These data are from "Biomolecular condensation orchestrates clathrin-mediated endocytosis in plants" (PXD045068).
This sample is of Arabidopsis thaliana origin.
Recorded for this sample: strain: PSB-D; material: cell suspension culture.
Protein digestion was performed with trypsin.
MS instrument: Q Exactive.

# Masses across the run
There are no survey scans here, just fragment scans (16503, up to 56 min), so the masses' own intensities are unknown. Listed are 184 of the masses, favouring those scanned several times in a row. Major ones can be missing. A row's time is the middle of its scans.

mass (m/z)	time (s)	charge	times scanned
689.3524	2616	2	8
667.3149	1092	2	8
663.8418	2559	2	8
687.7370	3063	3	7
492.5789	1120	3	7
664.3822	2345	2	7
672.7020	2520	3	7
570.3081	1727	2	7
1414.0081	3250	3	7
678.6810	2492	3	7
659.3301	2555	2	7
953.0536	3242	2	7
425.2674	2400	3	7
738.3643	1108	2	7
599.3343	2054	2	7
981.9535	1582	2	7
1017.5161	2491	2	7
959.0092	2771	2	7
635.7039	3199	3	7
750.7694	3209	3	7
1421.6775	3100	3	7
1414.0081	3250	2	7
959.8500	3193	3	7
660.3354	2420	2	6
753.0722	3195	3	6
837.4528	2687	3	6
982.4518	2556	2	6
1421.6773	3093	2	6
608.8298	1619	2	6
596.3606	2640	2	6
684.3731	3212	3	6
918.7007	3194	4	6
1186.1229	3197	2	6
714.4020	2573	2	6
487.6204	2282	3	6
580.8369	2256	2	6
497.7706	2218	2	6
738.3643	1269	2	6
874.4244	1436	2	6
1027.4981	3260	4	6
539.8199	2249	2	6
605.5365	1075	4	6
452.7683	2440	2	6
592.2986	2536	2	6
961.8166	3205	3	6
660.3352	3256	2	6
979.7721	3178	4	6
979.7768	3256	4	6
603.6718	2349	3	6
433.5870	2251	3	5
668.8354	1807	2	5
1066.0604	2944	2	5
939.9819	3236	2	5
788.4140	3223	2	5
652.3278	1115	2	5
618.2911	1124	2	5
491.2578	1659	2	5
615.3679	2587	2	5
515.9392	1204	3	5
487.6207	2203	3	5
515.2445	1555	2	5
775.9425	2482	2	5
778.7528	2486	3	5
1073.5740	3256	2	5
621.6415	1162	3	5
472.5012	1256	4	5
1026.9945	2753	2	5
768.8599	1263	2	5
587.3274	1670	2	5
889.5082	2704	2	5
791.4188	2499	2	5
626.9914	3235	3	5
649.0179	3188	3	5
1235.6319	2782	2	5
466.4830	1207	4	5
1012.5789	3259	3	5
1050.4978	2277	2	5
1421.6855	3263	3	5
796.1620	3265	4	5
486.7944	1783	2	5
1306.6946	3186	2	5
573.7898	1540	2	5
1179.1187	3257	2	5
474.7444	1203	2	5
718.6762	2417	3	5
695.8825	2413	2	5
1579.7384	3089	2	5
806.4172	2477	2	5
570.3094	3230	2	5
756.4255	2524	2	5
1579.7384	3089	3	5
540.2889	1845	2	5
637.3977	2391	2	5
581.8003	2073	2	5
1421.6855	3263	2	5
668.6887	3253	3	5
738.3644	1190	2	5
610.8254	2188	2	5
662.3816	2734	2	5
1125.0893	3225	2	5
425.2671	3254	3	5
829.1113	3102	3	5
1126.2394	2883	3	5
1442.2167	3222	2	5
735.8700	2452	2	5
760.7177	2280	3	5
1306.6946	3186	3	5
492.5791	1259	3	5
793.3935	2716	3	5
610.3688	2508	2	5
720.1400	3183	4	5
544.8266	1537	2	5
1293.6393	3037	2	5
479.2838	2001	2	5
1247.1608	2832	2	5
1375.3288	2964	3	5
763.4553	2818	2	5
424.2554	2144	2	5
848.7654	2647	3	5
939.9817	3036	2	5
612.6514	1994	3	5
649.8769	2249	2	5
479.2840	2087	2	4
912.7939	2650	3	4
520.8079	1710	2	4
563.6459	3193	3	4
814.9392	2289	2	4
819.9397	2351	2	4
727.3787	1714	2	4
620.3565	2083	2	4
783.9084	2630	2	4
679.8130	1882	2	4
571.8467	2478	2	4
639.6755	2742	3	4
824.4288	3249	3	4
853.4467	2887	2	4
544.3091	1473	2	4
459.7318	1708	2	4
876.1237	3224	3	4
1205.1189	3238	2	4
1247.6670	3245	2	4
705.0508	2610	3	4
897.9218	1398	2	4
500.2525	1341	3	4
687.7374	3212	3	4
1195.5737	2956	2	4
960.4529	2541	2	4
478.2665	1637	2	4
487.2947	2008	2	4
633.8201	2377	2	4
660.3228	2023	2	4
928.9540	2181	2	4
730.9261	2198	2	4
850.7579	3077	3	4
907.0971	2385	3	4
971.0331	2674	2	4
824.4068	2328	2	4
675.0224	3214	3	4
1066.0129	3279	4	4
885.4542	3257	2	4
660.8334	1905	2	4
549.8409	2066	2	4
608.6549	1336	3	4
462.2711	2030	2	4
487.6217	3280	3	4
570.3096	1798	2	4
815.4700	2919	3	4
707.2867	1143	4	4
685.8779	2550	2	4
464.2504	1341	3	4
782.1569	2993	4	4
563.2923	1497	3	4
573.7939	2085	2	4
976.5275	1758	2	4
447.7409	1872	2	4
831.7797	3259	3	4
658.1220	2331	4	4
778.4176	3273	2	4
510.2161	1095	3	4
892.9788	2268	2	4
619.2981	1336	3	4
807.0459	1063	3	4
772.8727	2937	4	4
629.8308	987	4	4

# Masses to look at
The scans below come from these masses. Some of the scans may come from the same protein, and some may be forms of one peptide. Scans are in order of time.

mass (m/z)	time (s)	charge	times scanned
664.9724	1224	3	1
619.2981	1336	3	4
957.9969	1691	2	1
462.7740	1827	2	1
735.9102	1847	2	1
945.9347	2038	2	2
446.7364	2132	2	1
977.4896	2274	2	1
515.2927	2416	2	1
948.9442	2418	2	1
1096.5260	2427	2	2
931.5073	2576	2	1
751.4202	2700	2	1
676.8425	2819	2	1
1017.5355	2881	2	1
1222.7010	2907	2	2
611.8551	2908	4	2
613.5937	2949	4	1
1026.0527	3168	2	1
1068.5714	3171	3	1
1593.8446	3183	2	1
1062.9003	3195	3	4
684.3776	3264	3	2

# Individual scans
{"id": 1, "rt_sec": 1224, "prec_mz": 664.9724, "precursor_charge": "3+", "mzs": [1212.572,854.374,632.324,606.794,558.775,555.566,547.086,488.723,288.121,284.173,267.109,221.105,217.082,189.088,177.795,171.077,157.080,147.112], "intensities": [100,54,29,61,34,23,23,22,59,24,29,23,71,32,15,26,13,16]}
Assigned peaks: 147.112 [y1], 632.324 [y5], 1212.572 [y10], 606.794 [y10^2], 217.082 [b2], 288.121 [b3], 189.088 [a2], 267.109 [int HE]
Leading candidate: TDAVQHEPPQEEGHQYK, 0.90

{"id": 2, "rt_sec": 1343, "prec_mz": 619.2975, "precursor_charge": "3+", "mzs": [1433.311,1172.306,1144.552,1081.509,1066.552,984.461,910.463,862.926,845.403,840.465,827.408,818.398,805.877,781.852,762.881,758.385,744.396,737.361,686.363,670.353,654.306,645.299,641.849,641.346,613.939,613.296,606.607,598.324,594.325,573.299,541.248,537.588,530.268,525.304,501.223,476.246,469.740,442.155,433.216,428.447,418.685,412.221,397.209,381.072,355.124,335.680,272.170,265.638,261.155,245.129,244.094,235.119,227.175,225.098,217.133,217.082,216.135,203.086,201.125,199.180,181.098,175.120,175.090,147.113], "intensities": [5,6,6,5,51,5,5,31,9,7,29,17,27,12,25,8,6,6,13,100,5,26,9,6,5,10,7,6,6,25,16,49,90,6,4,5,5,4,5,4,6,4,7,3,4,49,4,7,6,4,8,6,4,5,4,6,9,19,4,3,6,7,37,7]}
Assigned peaks: 147.113 [y1], 261.155 [y3], 476.246 [y5], 573.299 [y6], 670.353 [y7], 335.680 [y7^2], 840.465 [y9], 1066.552 [y11], 641.346 [y13^2], 762.881 [y15^2], 827.408 [y16^2], 862.926 [y17^2], 203.086 [b2], 412.221 [y9-NH3^2], 818.398 [y16-H2O^2], 175.090 [a2], 613.296 [prec-H2O^3], 216.135 [int SK], 217.082 [int ES], 244.094 [int EN], 397.209 [int PEGL], 641.849 [y13^2 M+1]
Leading candidate: MAENESKPEGLPPSQGGK, 0.99

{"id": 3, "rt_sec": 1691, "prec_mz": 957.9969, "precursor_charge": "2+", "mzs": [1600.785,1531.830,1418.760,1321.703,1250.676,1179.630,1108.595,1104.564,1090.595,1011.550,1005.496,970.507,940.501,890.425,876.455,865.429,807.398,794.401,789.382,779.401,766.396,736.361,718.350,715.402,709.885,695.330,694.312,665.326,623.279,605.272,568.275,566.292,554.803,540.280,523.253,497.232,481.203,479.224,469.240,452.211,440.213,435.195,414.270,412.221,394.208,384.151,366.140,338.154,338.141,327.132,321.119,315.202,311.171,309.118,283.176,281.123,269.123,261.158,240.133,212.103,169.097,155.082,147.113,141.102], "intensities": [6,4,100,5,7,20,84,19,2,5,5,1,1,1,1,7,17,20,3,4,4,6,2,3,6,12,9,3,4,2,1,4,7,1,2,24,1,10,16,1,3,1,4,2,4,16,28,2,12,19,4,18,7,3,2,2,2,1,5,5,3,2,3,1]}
Assigned peaks: 147.113 [y1], 315.202 [y3], 414.270 [y4], 715.402 [y7], 1011.550 [y10], 1108.595 [y11], 554.803 [y11^2], 1179.630 [y12], 1250.676 [y13], 1321.703 [y14], 1418.760 [y15], 709.885 [y15^2], 1531.830 [y16], 155.082 [b2], 212.103 [b3], 269.123 [b4], 384.151 [b5], 497.232 [b6], 665.326 [b8], 736.361 [b9], 807.398 [b10], 1600.785 [b18], 1090.595 [y11-H2O], 366.140 [b5-H2O], 479.224 [b6-H2O], 718.350 [b9-H2O], 789.382 [b10-H2O], 469.240 [a6], 779.401 [a10], 141.102 [int PA-CO], 169.097 [int PA], 240.133 [int PAA], 311.171 [int PAAA], 327.132 [int PGGD], 394.208 [int PPAQ], 440.213 [int PGGDI], 566.292 [int PPAQTA]
Leading candidate: GPGGDIPAAAPPAQTAEVPAK, 0.99

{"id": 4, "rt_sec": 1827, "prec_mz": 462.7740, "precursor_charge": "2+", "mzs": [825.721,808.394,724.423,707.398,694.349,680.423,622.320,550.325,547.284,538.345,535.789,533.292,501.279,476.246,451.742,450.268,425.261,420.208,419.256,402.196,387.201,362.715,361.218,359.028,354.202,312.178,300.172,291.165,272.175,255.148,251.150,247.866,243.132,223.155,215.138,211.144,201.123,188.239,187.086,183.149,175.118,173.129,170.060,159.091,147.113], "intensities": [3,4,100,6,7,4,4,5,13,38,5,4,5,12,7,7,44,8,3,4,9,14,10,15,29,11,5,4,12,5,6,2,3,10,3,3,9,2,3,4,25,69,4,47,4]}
Assigned peaks: 175.118 [y1], 312.178 [y2], 425.261 [y3], 538.345 [y4], 724.423 [y5], 362.715 [y5^2], 419.256 [y6^2], 201.123 [b2], 387.201 [b3], 707.398 [y5-NH3], 354.202 [y5-NH3^2], 173.129 [a2], 223.155 [int LH-CO], 251.150 [int LH], 272.175 [int IW-CO], 300.172 [int IW], 159.091 [Imm-W]
Leading candidate: SIWILHR, 0.99

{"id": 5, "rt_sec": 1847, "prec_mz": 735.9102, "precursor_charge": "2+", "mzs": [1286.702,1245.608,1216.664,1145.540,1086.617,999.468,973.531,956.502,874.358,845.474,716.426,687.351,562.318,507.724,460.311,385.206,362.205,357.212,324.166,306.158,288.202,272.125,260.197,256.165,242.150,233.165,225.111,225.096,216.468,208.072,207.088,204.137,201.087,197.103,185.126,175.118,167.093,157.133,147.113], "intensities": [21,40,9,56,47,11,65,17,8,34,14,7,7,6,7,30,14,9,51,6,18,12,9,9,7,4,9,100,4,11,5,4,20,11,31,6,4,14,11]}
Assigned peaks: 147.113 [y1], 260.197 [y2], 460.311 [y4], 716.426 [y6], 845.474 [y7], 973.531 [y8], 1086.617 [y9], 1286.702 [y11], 185.126 [b2], 256.165 [b3], 385.206 [b4], 956.502 [y8-NH3], 157.133 [a2], 357.212 [a4], 201.087 [int AE], 242.150 [int IQ], 272.125 [int AAE]
Leading candidate: LAAEIQEQQSLLK, 0.99

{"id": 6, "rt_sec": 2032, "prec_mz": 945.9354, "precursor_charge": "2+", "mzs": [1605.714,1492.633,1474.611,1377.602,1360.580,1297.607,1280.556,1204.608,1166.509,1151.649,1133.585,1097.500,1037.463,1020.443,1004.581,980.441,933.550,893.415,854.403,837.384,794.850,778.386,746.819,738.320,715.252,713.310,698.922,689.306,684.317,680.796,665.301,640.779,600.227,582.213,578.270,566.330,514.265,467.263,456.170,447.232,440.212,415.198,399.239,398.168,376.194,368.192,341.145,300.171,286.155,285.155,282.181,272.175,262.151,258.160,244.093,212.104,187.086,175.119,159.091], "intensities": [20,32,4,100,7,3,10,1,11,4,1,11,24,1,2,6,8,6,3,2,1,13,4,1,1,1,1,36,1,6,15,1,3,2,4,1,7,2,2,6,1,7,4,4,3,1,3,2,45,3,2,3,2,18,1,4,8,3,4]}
Assigned peaks: 175.119 [y1], 262.151 [y2], 376.194 [y3], 447.232 [y4], 578.270 [y5], 665.301 [y6], 778.386 [y7], 893.415 [y8], 980.441 [y9], 1037.463 [y10], 1166.509 [y11], 1280.556 [y12], 640.779 [y12^2], 1377.602 [y13], 689.306 [y13^2], 1492.633 [y14], 746.819 [y14^2], 1605.714 [y15], 286.155 [b2], 399.239 [b3], 514.265 [b4], 854.403 [b7], 1020.443 [y10-NH3], 1360.580 [y13-NH3], 680.796 [y13-NH3^2], 1474.611 [y14-H2O], 794.850 [y15-NH3^2], 837.384 [b7-NH3], 258.160 [a2], 212.104 [int PN], 244.093 [int NE], 272.175 [int WL-CO], 300.171 [int WL], 341.145 [int PNE], 398.168 [int PNEG], 415.198 [int WLD], 440.212 [int LDPN], 456.170 [int DPNE], 600.227 [int PNEGSD], 159.091 [Imm-W]
Leading candidate: VWLDPNEGSDISMANSR, 0.95

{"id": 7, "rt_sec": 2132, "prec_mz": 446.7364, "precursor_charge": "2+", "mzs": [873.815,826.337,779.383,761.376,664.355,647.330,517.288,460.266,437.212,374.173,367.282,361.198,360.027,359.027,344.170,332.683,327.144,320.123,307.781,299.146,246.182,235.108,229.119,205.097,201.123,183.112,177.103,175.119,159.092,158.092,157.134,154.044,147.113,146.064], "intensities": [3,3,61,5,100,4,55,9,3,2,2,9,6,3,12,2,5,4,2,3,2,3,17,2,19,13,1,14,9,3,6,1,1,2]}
Assigned peaks: 175.119 [y1], 361.198 [y2], 460.266 [y3], 517.288 [y4], 664.355 [y5], 332.683 [y5^2], 779.383 [y6], 229.119 [b2], 158.092 [y1-NH3], 344.170 [y2-NH3], 647.330 [y5-NH3], 761.376 [y6-H2O], 201.123 [a2], 177.103 [int FG-CO], 205.097 [int FG], 320.123 [int DFG], 159.092 [Imm-W]
Leading candidate: LDFGVWR, 0.99

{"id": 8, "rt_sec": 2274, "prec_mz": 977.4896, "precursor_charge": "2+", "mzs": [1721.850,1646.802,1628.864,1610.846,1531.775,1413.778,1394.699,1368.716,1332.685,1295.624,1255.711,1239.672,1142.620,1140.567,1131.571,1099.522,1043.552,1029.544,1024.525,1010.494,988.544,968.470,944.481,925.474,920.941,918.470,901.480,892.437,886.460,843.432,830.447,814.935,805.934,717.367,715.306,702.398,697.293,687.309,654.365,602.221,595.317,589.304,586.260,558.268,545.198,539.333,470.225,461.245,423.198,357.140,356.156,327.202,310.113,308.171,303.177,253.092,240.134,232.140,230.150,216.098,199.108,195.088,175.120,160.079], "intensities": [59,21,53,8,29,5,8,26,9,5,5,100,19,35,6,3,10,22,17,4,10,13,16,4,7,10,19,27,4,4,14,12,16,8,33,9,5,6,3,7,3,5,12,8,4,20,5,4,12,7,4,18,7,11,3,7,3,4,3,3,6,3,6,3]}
Assigned peaks: 175.120 [y1], 595.317 [y5], 843.432 [y7], 944.481 [y8], 1043.552 [y9], 1142.620 [y10], 1239.672 [y11], 1368.716 [y12], 1531.775 [y13], 1646.802 [y14], 892.437 [y15^2], 920.941 [y16^2], 308.171 [b3], 423.198 [b4], 586.260 [b5], 715.306 [b6], 1010.494 [b9], 697.293 [b6-H2O], 558.268 [a5], 687.309 [a6], 195.088 [int GH], 253.092 [int HD], 310.113 [int GHD], 545.198 [int HDYE]
Leading candidate: IGHDYEPVVTTFSGLYR, 0.99

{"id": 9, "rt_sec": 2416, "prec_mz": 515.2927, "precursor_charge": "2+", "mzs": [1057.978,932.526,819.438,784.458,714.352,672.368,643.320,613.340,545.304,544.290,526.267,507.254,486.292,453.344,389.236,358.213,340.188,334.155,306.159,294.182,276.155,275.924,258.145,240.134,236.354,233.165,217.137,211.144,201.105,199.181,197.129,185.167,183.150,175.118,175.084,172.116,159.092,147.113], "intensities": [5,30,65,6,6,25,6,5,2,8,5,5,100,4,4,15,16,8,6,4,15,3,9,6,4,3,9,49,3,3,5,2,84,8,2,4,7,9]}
Assigned peaks: 147.113 [y1], 276.155 [y2], 389.236 [y3], 486.292 [y4], 672.368 [y5], 819.438 [y6], 932.526 [y7], 211.144 [b2], 358.213 [b3], 544.290 [b4], 258.145 [y2-H2O], 183.150 [a2], 306.159 [int FW-CO], 334.155 [int FW], 340.188 [int PLE], 526.267 [int WPLE], 159.092 [Imm-W]
Leading candidate: PLFWPLEK, 0.90

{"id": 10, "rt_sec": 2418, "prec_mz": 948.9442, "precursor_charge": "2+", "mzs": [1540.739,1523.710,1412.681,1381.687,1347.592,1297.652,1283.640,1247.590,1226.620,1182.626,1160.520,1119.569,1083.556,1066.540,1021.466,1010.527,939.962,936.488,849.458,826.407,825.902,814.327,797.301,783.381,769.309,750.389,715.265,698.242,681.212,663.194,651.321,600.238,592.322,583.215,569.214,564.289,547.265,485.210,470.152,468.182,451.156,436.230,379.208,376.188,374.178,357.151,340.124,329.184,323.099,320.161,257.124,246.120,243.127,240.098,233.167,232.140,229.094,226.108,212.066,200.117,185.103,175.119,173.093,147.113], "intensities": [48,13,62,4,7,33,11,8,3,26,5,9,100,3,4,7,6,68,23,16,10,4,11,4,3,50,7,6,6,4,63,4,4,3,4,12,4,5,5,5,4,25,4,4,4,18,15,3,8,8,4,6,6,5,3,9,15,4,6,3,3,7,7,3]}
Assigned peaks: 175.119 [y1], 232.140 [y2], 379.208 [y3], 436.230 [y4], 564.289 [y5], 651.321 [y6], 750.389 [y7], 849.458 [y8], 936.488 [y9], 1083.556 [y10], 1182.626 [y11], 1297.652 [y12], 1412.681 [y13], 1540.739 [y14], 229.094 [b2], 357.151 [b3], 485.210 [b4], 600.238 [b5], 715.265 [b6], 814.327 [b7], 547.265 [y5-NH3], 1066.540 [y10-NH3], 1523.710 [y14-NH3], 825.902 [y15-H2O^2], 212.066 [b2-NH3], 340.124 [b3-NH3], 468.182 [b4-NH3], 583.215 [b5-NH3], 698.242 [b6-NH3], 797.301 [b7-NH3], 257.124 [int QQ], 826.407 [y15-H2O^2 M+1]
Leading candidate: NNQQDDVFSVVSQGFGR, 0.99

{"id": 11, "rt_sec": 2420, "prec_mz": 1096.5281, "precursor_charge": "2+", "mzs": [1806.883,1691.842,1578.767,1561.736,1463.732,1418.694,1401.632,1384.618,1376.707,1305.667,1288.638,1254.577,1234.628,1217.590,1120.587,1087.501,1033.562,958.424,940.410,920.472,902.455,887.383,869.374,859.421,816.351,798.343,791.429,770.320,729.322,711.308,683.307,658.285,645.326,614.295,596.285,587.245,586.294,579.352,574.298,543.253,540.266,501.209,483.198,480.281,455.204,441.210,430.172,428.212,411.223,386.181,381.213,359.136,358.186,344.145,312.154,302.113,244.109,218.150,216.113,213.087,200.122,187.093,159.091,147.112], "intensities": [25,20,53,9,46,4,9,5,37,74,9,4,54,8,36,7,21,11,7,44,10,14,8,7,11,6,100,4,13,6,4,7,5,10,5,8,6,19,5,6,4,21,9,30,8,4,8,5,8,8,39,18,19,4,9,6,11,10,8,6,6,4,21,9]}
Assigned peaks: 147.112 [y1], 218.150 [y2], 381.213 [y3], 480.281 [y4], 579.352 [y5], 791.429 [y7], 920.472 [y8], 1033.562 [y9], 1120.587 [y10], 1234.628 [y11], 1305.667 [y12], 1376.707 [y13], 1463.732 [y14], 1578.767 [y15], 1691.842 [y16], 1806.883 [y17], 386.181 [b4], 501.209 [b5], 614.295 [b6], 729.322 [b7], 816.351 [b8], 887.383 [b9], 958.424 [b10], 1401.632 [b14], 902.455 [y8-H2O], 1288.638 [y12-NH3], 1561.736 [y15-NH3], 483.198 [b5-H2O], 596.285 [b6-H2O], 711.308 [b7-H2O], 798.343 [b8-H2O], 869.374 [b9-H2O], 940.410 [b10-H2O], 1254.577 [b13-H2O], 358.186 [a4], 586.294 [a6], 213.087 [int PD], 216.113 [int GW-CO], 244.109 [int GW], 302.113 [int WD], 312.154 [int PDV], 344.145 [int DLD], 359.136 [int GWD], 411.223 [int PDVV], 430.172 [int AGWD], 645.326 [int PDVVYA], 159.091 [Imm-W]
Leading candidate: AAGWDLDSAANSIEPDVVYAK, 0.99

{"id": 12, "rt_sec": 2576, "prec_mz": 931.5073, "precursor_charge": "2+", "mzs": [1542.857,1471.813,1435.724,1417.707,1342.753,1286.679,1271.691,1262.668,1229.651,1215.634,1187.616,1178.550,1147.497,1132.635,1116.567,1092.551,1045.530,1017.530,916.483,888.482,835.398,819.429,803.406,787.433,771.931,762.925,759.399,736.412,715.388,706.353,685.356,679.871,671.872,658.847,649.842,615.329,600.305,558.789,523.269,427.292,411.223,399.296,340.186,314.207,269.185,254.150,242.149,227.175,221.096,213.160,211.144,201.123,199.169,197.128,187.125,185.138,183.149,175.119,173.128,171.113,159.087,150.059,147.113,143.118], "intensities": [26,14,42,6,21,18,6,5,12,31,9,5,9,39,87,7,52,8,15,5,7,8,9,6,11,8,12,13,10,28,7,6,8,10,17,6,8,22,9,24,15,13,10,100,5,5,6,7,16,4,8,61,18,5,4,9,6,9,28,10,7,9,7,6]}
Assigned peaks: 150.059 [y1], 221.096 [y2], 1435.724 [y14], 201.123 [b2], 314.207 [b3], 427.292 [b4], 1132.635 [b11], 1471.813 [b14], 736.412 [b14^2], 1542.857 [b15], 771.931 [b15^2], 1417.707 [y14-H2O], 762.925 [b15-H2O^2], 173.128 [a2], 399.296 [a4], 143.118 [int AV-CO], 171.113 [int AV], 183.149 [int IP-CO], 211.144 [int IP], 213.160 [int VL], 227.175 [int LI], 242.149 [int AVA], 340.186 [int EPL], 411.223 [int PLEA]
Leading candidate: TVLIPIAHGTEPLEAVAM, 0.99

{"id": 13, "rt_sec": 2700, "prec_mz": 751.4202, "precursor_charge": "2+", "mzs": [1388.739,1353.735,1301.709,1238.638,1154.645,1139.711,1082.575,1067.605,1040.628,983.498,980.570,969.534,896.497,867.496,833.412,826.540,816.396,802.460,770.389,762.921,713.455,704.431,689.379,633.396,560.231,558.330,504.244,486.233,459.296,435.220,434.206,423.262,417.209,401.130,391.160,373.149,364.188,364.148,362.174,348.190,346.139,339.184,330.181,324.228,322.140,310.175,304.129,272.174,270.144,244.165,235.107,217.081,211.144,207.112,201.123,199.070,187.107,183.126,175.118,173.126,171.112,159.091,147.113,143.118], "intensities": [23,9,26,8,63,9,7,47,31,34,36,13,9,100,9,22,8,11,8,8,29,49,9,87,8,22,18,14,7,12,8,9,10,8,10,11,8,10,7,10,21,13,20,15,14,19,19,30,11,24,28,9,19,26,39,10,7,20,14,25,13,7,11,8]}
Assigned peaks: 147.113 [y1], 310.175 [y2], 423.262 [y3], 633.396 [y5], 704.431 [y6], 867.496 [y7], 980.570 [y8], 1067.605 [y9], 1154.645 [y10], 1301.709 [y11], 1388.739 [y12], 201.123 [b2], 348.190 [b3], 435.220 [b4], 330.181 [b3-H2O], 417.209 [b4-H2O], 504.244 [b5-H2O], 173.126 [a2], 207.112 [int SF-CO], 211.144 [int PL], 235.107 [int SF], 304.129 [int SFS-H2O], 322.140 [int SFS], 324.228 [int PLL], 364.188 [int SLY]
Leading candidate: ISFSSLYAPLLYK, 0.99

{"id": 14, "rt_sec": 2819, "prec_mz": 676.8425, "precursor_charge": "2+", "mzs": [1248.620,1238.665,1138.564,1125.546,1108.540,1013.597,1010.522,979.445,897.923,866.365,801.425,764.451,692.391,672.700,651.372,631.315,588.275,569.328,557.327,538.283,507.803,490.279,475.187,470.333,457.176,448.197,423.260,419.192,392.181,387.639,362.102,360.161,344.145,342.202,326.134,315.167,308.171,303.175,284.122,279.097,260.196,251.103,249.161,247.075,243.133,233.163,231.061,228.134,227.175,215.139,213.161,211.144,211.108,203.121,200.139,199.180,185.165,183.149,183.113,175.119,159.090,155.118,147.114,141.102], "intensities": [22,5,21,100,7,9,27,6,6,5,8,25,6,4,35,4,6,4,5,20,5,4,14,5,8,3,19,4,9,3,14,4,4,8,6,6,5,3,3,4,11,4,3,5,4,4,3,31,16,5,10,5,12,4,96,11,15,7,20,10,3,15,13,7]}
Assigned peaks: 147.114 [y1], 260.196 [y2], 423.260 [y3], 538.283 [y4], 651.372 [y5], 764.451 [y6], 1010.522 [y8], 1125.546 [y9], 228.134 [b2], 211.108 [b2-NH3], 326.134 [b3-NH3], 200.139 [a2], 315.167 [a3], 199.180 [int IL-CO], 227.175 [int IL], 231.061 [int DD], 247.075 [int DM], 251.103 [int DY-CO], 279.097 [int DY], 342.202 [int ILD], 344.145 [int LDD], 360.161 [int DMI], 362.102 [int DDM], 392.181 [int LDY], 475.187 [int LDDM]
Leading candidate: NLDDMILDYLK, 0.99

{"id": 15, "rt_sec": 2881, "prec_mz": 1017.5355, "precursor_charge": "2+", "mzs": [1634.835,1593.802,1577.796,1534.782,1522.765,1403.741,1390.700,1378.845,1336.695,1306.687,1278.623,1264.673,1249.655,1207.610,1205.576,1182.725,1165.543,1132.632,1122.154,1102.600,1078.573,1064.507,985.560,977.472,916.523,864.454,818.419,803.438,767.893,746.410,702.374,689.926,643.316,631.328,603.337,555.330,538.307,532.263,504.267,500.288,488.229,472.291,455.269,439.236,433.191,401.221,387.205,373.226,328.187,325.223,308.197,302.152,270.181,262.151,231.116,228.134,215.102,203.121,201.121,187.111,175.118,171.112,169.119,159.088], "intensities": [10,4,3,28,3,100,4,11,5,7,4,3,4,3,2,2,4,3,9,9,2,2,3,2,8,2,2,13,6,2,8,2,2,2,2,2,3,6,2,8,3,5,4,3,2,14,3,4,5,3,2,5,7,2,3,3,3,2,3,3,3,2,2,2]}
Assigned peaks: 175.118 [y1], 262.151 [y2], 746.410 [y7], 803.438 [y8], 916.523 [y9], 1102.600 [y10], 1249.655 [y11], 1306.687 [y12], 1403.741 [y13], 702.374 [y13^2], 1534.782 [y14], 767.893 [y14^2], 270.181 [b3], 401.221 [b4], 500.288 [b5], 631.328 [b6], 373.226 [a4], 472.291 [a5], 603.337 [a6], 171.112 [int GL], 203.121 [int MV-CO], 228.134 [int IGG], 231.116 [int MV], 302.152 [int GLM], 433.191 [int MPGF], 488.229 [int PGFW]
Leading candidate: VGLMVMPGFWIGGSVIQSR, 0.99

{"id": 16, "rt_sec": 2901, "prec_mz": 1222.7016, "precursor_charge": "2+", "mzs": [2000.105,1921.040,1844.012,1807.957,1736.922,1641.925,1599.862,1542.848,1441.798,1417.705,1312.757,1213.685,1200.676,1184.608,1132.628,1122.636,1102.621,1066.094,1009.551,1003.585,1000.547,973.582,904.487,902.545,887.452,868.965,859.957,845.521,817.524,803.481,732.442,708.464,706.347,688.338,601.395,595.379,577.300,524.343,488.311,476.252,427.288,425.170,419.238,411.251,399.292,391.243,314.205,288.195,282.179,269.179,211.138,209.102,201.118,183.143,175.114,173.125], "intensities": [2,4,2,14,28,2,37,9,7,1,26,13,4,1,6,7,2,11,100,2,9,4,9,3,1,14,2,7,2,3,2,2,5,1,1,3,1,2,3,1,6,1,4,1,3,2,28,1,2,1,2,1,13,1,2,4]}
Relative to scan 12, the neutral mass is about 582.39 Da heavier. Recurring here: scan 12's b2, b3, b4, b11 and b15. Moved by the same mass: scan 12's y1 to 732.442 (y6 here), y2 to 803.481 (y7 here).
Assigned peaks: 288.195 [y2], 488.311 [y4], 601.395 [y5], 732.442 [y6], 803.481 [y7], 973.582 [y9], 1102.621 [y10], 1312.757 [y12], 1441.798 [y13], 1599.862 [y15], 1736.922 [y16], 868.965 [y16^2], 1807.957 [y17], 904.487 [y17^2], 1921.040 [y18], 1009.551 [y19^2], 1066.094 [y20^2], 1122.636 [y21^2], 201.118 [b2], 314.205 [b3], 427.288 [b4], 524.343 [b5], 708.464 [b7], 845.521 [b8], 902.545 [b9], 1003.585 [b10], 1132.628 [b11], 1542.848 [b15], 1641.925 [b16], 1844.012 [b18], 859.957 [y16-H2O^2], 2000.105 [y19-H2O], 1000.547 [y19-H2O^2], 173.125 [a2], 399.292 [a4], 817.524 [a8], 1213.685 [prec-H2O^2], 209.102 [int AH], 282.179 [int PIA], 419.238 [int PIAH]
Leading candidate: TVLIPIAHGTEPLEAVAMITVLR, 0.99

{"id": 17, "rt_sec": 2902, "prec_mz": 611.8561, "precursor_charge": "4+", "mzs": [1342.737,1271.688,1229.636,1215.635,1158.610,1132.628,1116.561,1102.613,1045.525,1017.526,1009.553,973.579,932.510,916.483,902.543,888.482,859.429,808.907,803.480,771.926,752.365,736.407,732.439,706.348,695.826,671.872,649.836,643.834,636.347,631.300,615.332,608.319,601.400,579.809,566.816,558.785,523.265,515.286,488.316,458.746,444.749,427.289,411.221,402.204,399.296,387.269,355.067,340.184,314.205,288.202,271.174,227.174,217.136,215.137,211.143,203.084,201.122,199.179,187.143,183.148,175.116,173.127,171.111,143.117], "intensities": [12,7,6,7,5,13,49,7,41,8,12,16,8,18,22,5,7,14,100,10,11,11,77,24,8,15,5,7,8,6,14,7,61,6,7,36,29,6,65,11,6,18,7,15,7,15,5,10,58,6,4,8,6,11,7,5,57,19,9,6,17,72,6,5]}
Same neutral mass as scan 16, at another charge and at about the same time. Shared peaks include scan 16's y2, y4, y5, y6, y7, y9, y10 and y19^2.
Assigned peaks: 175.116 [y1], 288.202 [y2], 387.269 [y3], 488.316 [y4], 601.400 [y5], 732.439 [y6], 803.480 [y7], 973.579 [y9], 1102.613 [y10], 1009.553 [y19^2], 201.122 [b2], 314.205 [b3], 427.289 [b4], 902.543 [b9], 1132.628 [b11], 566.816 [b11^2], 736.407 [b14^2], 771.926 [b15^2], 271.174 [y2-NH3], 173.127 [a2], 399.296 [a4], 143.117 [int AV-CO], 171.111 [int AV], 183.148 [int IP-CO], 187.143 [int IT-CO], 199.179 [int LI-CO], 203.084 [int AM], 211.143 [int IP], 215.137 [int IT], 227.174 [int LI], 340.184 [int EPL], 411.221 [int PLEA]
Leading candidate: TVLIPIAHGTEPLEAVAMITVLR, 0.99

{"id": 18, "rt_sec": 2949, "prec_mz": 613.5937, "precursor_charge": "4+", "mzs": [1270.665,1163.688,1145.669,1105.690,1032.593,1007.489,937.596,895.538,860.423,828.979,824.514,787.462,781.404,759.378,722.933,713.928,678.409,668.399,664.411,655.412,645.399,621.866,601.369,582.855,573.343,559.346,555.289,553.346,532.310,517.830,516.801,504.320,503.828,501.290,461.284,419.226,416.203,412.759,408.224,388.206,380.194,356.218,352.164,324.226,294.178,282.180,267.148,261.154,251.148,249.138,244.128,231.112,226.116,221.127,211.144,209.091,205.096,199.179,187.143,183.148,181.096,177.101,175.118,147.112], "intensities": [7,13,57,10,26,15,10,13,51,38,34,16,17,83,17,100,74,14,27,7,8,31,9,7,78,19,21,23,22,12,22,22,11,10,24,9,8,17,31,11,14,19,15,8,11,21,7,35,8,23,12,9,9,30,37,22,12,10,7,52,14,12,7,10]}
Assigned peaks: 147.112 [y1], 261.154 [y2], 408.224 [y3], 555.289 [y4], 759.378 [y6], 380.194 [y6^2], 860.423 [y7], 1007.489 [y8], 1163.688 [b10], 722.933 [b13^2], 244.128 [y2-NH3], 1270.665 [y11-H2O], 209.091 [b2-H2O], 419.226 [b4-H2O], 532.310 [b5-H2O], 645.399 [b6-H2O], 895.538 [b8-H2O], 1032.593 [b9-H2O], 516.801 [b9-H2O^2], 1145.669 [b10-H2O], 573.343 [b10-H2O^2], 621.866 [b11-H2O^2], 678.409 [b12-H2O^2], 713.928 [b13-H2O^2], 787.462 [b14-H2O^2], 177.101 [int FG-CO], 183.148 [int PL-CO], 205.096 [int FG], 211.144 [int PL], 251.148 [int IH], 282.180 [int PIA], 324.226 [int LPL], 352.164 [int FGF], 388.206 [int IHH], 461.284 [int HLPI], 501.290 [int IIHH]
Leading candidate: EPLPLIIHHLPIAFTFGFFNK, 0.90

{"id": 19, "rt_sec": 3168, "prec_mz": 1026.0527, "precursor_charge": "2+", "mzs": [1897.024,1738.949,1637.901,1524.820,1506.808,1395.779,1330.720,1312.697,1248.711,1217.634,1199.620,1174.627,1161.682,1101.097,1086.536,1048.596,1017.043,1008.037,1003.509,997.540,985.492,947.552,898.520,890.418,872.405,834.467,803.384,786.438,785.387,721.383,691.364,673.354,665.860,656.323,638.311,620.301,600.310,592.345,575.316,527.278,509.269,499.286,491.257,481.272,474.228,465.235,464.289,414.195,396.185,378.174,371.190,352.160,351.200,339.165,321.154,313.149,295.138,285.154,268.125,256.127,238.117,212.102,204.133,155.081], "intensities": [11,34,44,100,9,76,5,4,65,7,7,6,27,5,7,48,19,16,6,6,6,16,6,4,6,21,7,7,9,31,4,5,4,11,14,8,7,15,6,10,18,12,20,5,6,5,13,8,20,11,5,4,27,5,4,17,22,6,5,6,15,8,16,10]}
Assigned peaks: 204.133 [y2], 351.200 [y3], 592.345 [y5], 721.383 [y6], 834.467 [y7], 947.552 [y8], 1048.596 [y9], 1161.682 [y10], 1248.711 [y11], 1395.779 [y12], 1524.820 [y13], 1637.901 [y14], 1738.949 [y15], 1897.024 [y17], 997.540 [y18^2], 155.081 [b2], 212.102 [b3], 313.149 [b4], 414.195 [b5], 527.278 [b6], 656.323 [b7], 803.384 [b8], 890.418 [b9], 1003.509 [b10], 1217.634 [b12], 1330.720 [b13], 575.316 [y5-NH3], 1506.808 [y13-H2O], 295.138 [b4-H2O], 396.185 [b5-H2O], 509.269 [b6-H2O], 638.311 [b7-H2O], 872.405 [b9-H2O], 985.492 [b10-H2O], 1086.536 [b11-H2O], 1199.620 [b12-H2O], 1312.697 [b13-H2O], 285.154 [a4], 499.286 [a6], 1017.043 [prec-H2O^2], 238.117 [int PGT-H2O], 256.127 [int PGT], 371.190 [int IEQ]
Leading candidate: GPGTTIEFSITLIEQLFGK, 0.99

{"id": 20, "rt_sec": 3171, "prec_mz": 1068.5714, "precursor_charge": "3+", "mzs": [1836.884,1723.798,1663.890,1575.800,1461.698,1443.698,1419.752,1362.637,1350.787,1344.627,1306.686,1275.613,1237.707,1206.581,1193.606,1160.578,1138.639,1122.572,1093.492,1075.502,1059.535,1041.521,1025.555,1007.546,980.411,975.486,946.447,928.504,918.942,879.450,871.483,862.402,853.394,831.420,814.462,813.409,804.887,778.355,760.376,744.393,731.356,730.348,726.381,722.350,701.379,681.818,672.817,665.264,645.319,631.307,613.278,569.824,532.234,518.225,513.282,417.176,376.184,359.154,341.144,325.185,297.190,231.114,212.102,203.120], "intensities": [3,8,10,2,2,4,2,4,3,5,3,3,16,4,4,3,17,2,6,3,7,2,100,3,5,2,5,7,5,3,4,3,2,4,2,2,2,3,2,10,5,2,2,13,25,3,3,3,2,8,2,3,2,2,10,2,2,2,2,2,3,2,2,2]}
Assigned peaks: 701.379 [y7], 814.462 [y8], 871.483 [y9], 928.504 [y10], 231.114 [b2], 417.176 [b4], 518.225 [b5], 631.307 [b6], 744.393 [b7], 831.420 [b8], 946.447 [b9], 1059.535 [b10], 1160.578 [b11], 1275.613 [b12], 1362.637 [b13], 1461.698 [b14], 1723.798 [b16], 1836.884 [b17], 726.381 [b7-H2O], 813.409 [b8-H2O], 1041.521 [b10-H2O], 1344.627 [b13-H2O], 1443.698 [b14-H2O], 203.120 [a2], 212.102 [int PGG], 325.185 [int GGLP], 341.144 [int PGGE], 376.184 [int FDL]
Leading candidate: MVADTLLSDITDSVFDLIVLP[Oxidation]GGLPGGETLK isolated at M+1, 0.99

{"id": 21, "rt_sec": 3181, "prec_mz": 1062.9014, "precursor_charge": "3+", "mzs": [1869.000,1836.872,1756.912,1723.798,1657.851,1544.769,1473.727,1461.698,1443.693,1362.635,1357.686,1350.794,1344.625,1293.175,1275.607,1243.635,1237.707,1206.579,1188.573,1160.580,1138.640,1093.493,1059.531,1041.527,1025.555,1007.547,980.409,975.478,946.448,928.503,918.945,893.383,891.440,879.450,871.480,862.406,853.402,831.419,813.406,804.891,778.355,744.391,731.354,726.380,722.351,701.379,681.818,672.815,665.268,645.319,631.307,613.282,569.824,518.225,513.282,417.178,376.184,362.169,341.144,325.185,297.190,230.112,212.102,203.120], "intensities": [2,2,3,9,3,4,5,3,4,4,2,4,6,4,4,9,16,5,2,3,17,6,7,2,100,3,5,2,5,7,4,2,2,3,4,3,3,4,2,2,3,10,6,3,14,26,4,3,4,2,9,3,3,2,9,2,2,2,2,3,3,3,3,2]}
Assigned peaks: 701.379 [y7], 871.480 [y9], 928.503 [y10], 1025.555 [y11], 513.282 [y11^2], 1138.640 [y12], 569.824 [y12^2], 1237.707 [y13], 1350.794 [y14], 417.178 [b4], 518.225 [b5], 631.307 [b6], 744.391 [b7], 831.419 [b8], 946.448 [b9], 1059.531 [b10], 1160.580 [b11], 1275.607 [b12], 1362.635 [b13], 1461.698 [b14], 1723.798 [b16], 1836.872 [b17], 1007.547 [y11-H2O], 726.380 [b7-H2O], 813.406 [b8-H2O], 1041.527 [b10-H2O], 1344.625 [b13-H2O], 1443.693 [b14-H2O], 203.120 [a2], 212.102 [int PGG], 325.185 [int LPGG], 341.144 [int PGGE], 362.169 [int VFD], 376.184 [int FDL]
Leading candidate: MVADTLLSDITDSVFDLIVLPGGLPGGETLK, 0.99

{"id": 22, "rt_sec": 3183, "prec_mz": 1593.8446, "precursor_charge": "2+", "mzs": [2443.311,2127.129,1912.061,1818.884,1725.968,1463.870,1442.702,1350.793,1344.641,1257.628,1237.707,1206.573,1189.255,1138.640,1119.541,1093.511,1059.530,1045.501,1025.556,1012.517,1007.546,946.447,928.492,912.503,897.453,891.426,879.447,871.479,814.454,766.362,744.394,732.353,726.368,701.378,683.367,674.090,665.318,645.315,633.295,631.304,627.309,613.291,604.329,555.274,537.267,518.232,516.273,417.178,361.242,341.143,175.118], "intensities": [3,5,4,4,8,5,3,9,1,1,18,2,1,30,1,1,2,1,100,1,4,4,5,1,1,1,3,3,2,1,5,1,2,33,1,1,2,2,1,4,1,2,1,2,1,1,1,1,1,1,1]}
The same neutral mass as scan 21, at another charge and at about the same time. Shared peaks include scan 21's b10, y7, y9, y10, y11, y12, y13 and y14.
Assigned peaks: 361.242 [y3], 604.329 [y6], 701.378 [y7], 814.454 [y8], 871.479 [y9], 928.492 [y10], 1025.556 [y11], 1138.640 [y12], 1237.707 [y13], 1350.793 [y14], 1463.870 [y15], 1725.968 [y17], 1912.061 [y19], 2443.311 [y24], 417.178 [b4], 518.232 [b5], 631.304 [b6], 744.394 [b7], 946.447 [b9], 1059.530 [b10], 683.367 [y7-H2O], 1007.546 [y11-H2O], 613.291 [b6-H2O], 1344.641 [b13-H2O], 1818.884 [b17-H2O], 341.143 [int PGGE], 555.274 [int PGGETL]
Leading candidate: MVADTLLSDITDSVFDLIVLPGGLPGGETLK, 0.99

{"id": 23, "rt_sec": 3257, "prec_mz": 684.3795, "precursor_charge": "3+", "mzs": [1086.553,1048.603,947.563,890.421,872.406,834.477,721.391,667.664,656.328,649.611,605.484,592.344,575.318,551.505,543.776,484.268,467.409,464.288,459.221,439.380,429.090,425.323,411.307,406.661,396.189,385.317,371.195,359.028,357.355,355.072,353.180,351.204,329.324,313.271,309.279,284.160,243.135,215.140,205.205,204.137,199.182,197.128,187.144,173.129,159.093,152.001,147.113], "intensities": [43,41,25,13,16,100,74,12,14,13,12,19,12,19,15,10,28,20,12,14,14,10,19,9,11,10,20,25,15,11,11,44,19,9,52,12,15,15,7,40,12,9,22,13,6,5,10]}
The same neutral mass as scan 19, in a different charge state. Recurring here: scan 19's b9, y2, y3, y5, y6, y7, y8 and y9.
Assigned peaks: 147.113 [y1], 204.137 [y2], 351.204 [y3], 464.288 [y4], 592.344 [y5], 721.391 [y6], 834.477 [y7], 947.563 [y8], 1048.603 [y9], 656.328 [b7], 890.421 [b9], 575.318 [y5-NH3], 396.189 [b5-H2O], 872.406 [b9-H2O], 1086.553 [b11-H2O], 187.144 [int TI-CO], 197.128 [int TI-H2O], 215.140 [int TI], 243.135 [int IE], 371.195 [int IEQ]
Leading candidate: GPGTTIEFSITLIEQLFGK, 0.90

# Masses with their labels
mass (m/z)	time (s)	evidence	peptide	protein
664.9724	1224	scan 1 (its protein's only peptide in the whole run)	TDAVQHEPPQEEGHQYK	GBF-interacting protein 1 N-terminal domain-containing protein (A0A178V321) (rests on one peptide)
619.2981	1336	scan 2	MAENESKPEGLPPSQGGK	AGD6 (or a close relative)
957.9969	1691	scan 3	GPGGDIPAAAPPAQTAEVPAK	RPL19C
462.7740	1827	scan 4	SIWILHR	Myosin-4 protein (DUF641) (O22146)
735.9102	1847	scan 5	LAAEIQEQQSLLK	Myosin-4 protein (DUF641) (O22146)
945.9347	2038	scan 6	VWLDPNEGSDISMANSR	RPL19C
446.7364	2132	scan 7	LDFGVWR	ALS
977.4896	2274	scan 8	IGHDYEPVVTTFSGLYR	GH3.15
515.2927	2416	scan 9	PLFWPLEK	-
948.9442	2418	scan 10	NNQQDDVFSVVSQGFGR	AGD6
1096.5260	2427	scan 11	AAGWDLDSAANSIEPDVVYAK	Myosin-4 protein (DUF641) (O22146)
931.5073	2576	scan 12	TVLIPIAHGTEPLEAVAM	DJ1A
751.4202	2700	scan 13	ISFSSLYAPLLYK	GH3.15
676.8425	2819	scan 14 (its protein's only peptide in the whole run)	NLDDMILDYLK	RPA2A (rests on one peptide)
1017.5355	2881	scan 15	VGLMVMPGFWIGGSVIQSR	Myosin-4 protein (DUF641) (O22146)
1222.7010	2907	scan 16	TVLIPIAHGTEPLEAVAMITVLR	DJ1A
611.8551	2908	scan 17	TVLIPIAHGTEPLEAVAMITVLR	DJ1A
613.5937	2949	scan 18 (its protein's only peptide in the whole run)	EPLPLIIHHLPIAFTFGFFNK	RRP45A (or a close relative) (rests on one peptide)
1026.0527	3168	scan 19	GPGTTIEFSITLIEQLFGK	DJ1A
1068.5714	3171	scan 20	MVADTLLSDITDSVFDLIVLP[Oxidation]GGLPGGETLK isolated at M+1	DJ1A
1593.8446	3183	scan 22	MVADTLLSDITDSVFDLIVLPGGLPGGETLK	DJ1A
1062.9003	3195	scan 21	MVADTLLSDITDSVFDLIVLPGGLPGGETLK	DJ1A
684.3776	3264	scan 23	GPGTTIEFSITLIEQLFGK	DJ1A

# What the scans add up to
- Scans 2 and 10: 2 peptides of Probable ADP-ribosylation factor GTPase-activating protein AGD6 (AGD6, Q9M354). These scans cover residues 213-230 and 244-260 of its 459 residues. 1 of the peptides could also come from a close relative.
- Scans 3 and 6: 2 peptides of Large ribosomal subunit protein eL19y (RPL19C, P49693). These scans cover residues 22-38 and 184-204 of its 208 residues.
- Scans 4, 5, 11 and 15: 4 peptides of Myosin-4 protein (DUF641) (At2g45260, O22146). These scans cover residues 107-119, 211-231, 348-354 and 397-415 of its 425 residues.
- Scans 8 and 13: 2 peptides of Indole-3-acetic acid-amido synthetase GH3.15 (GH3.15, Q8GZ29). These scans cover residues 119-131 and 387-403 of its 595 residues.
- Scans 12, 16, 17, 19, 20, 21, 22 and 23: 4 peptides of Protein DJ-1 homolog A (DJ1A, Q9FPF0). These scans cover residues 7-29, 54-84 and 158-176 of its 392 residues.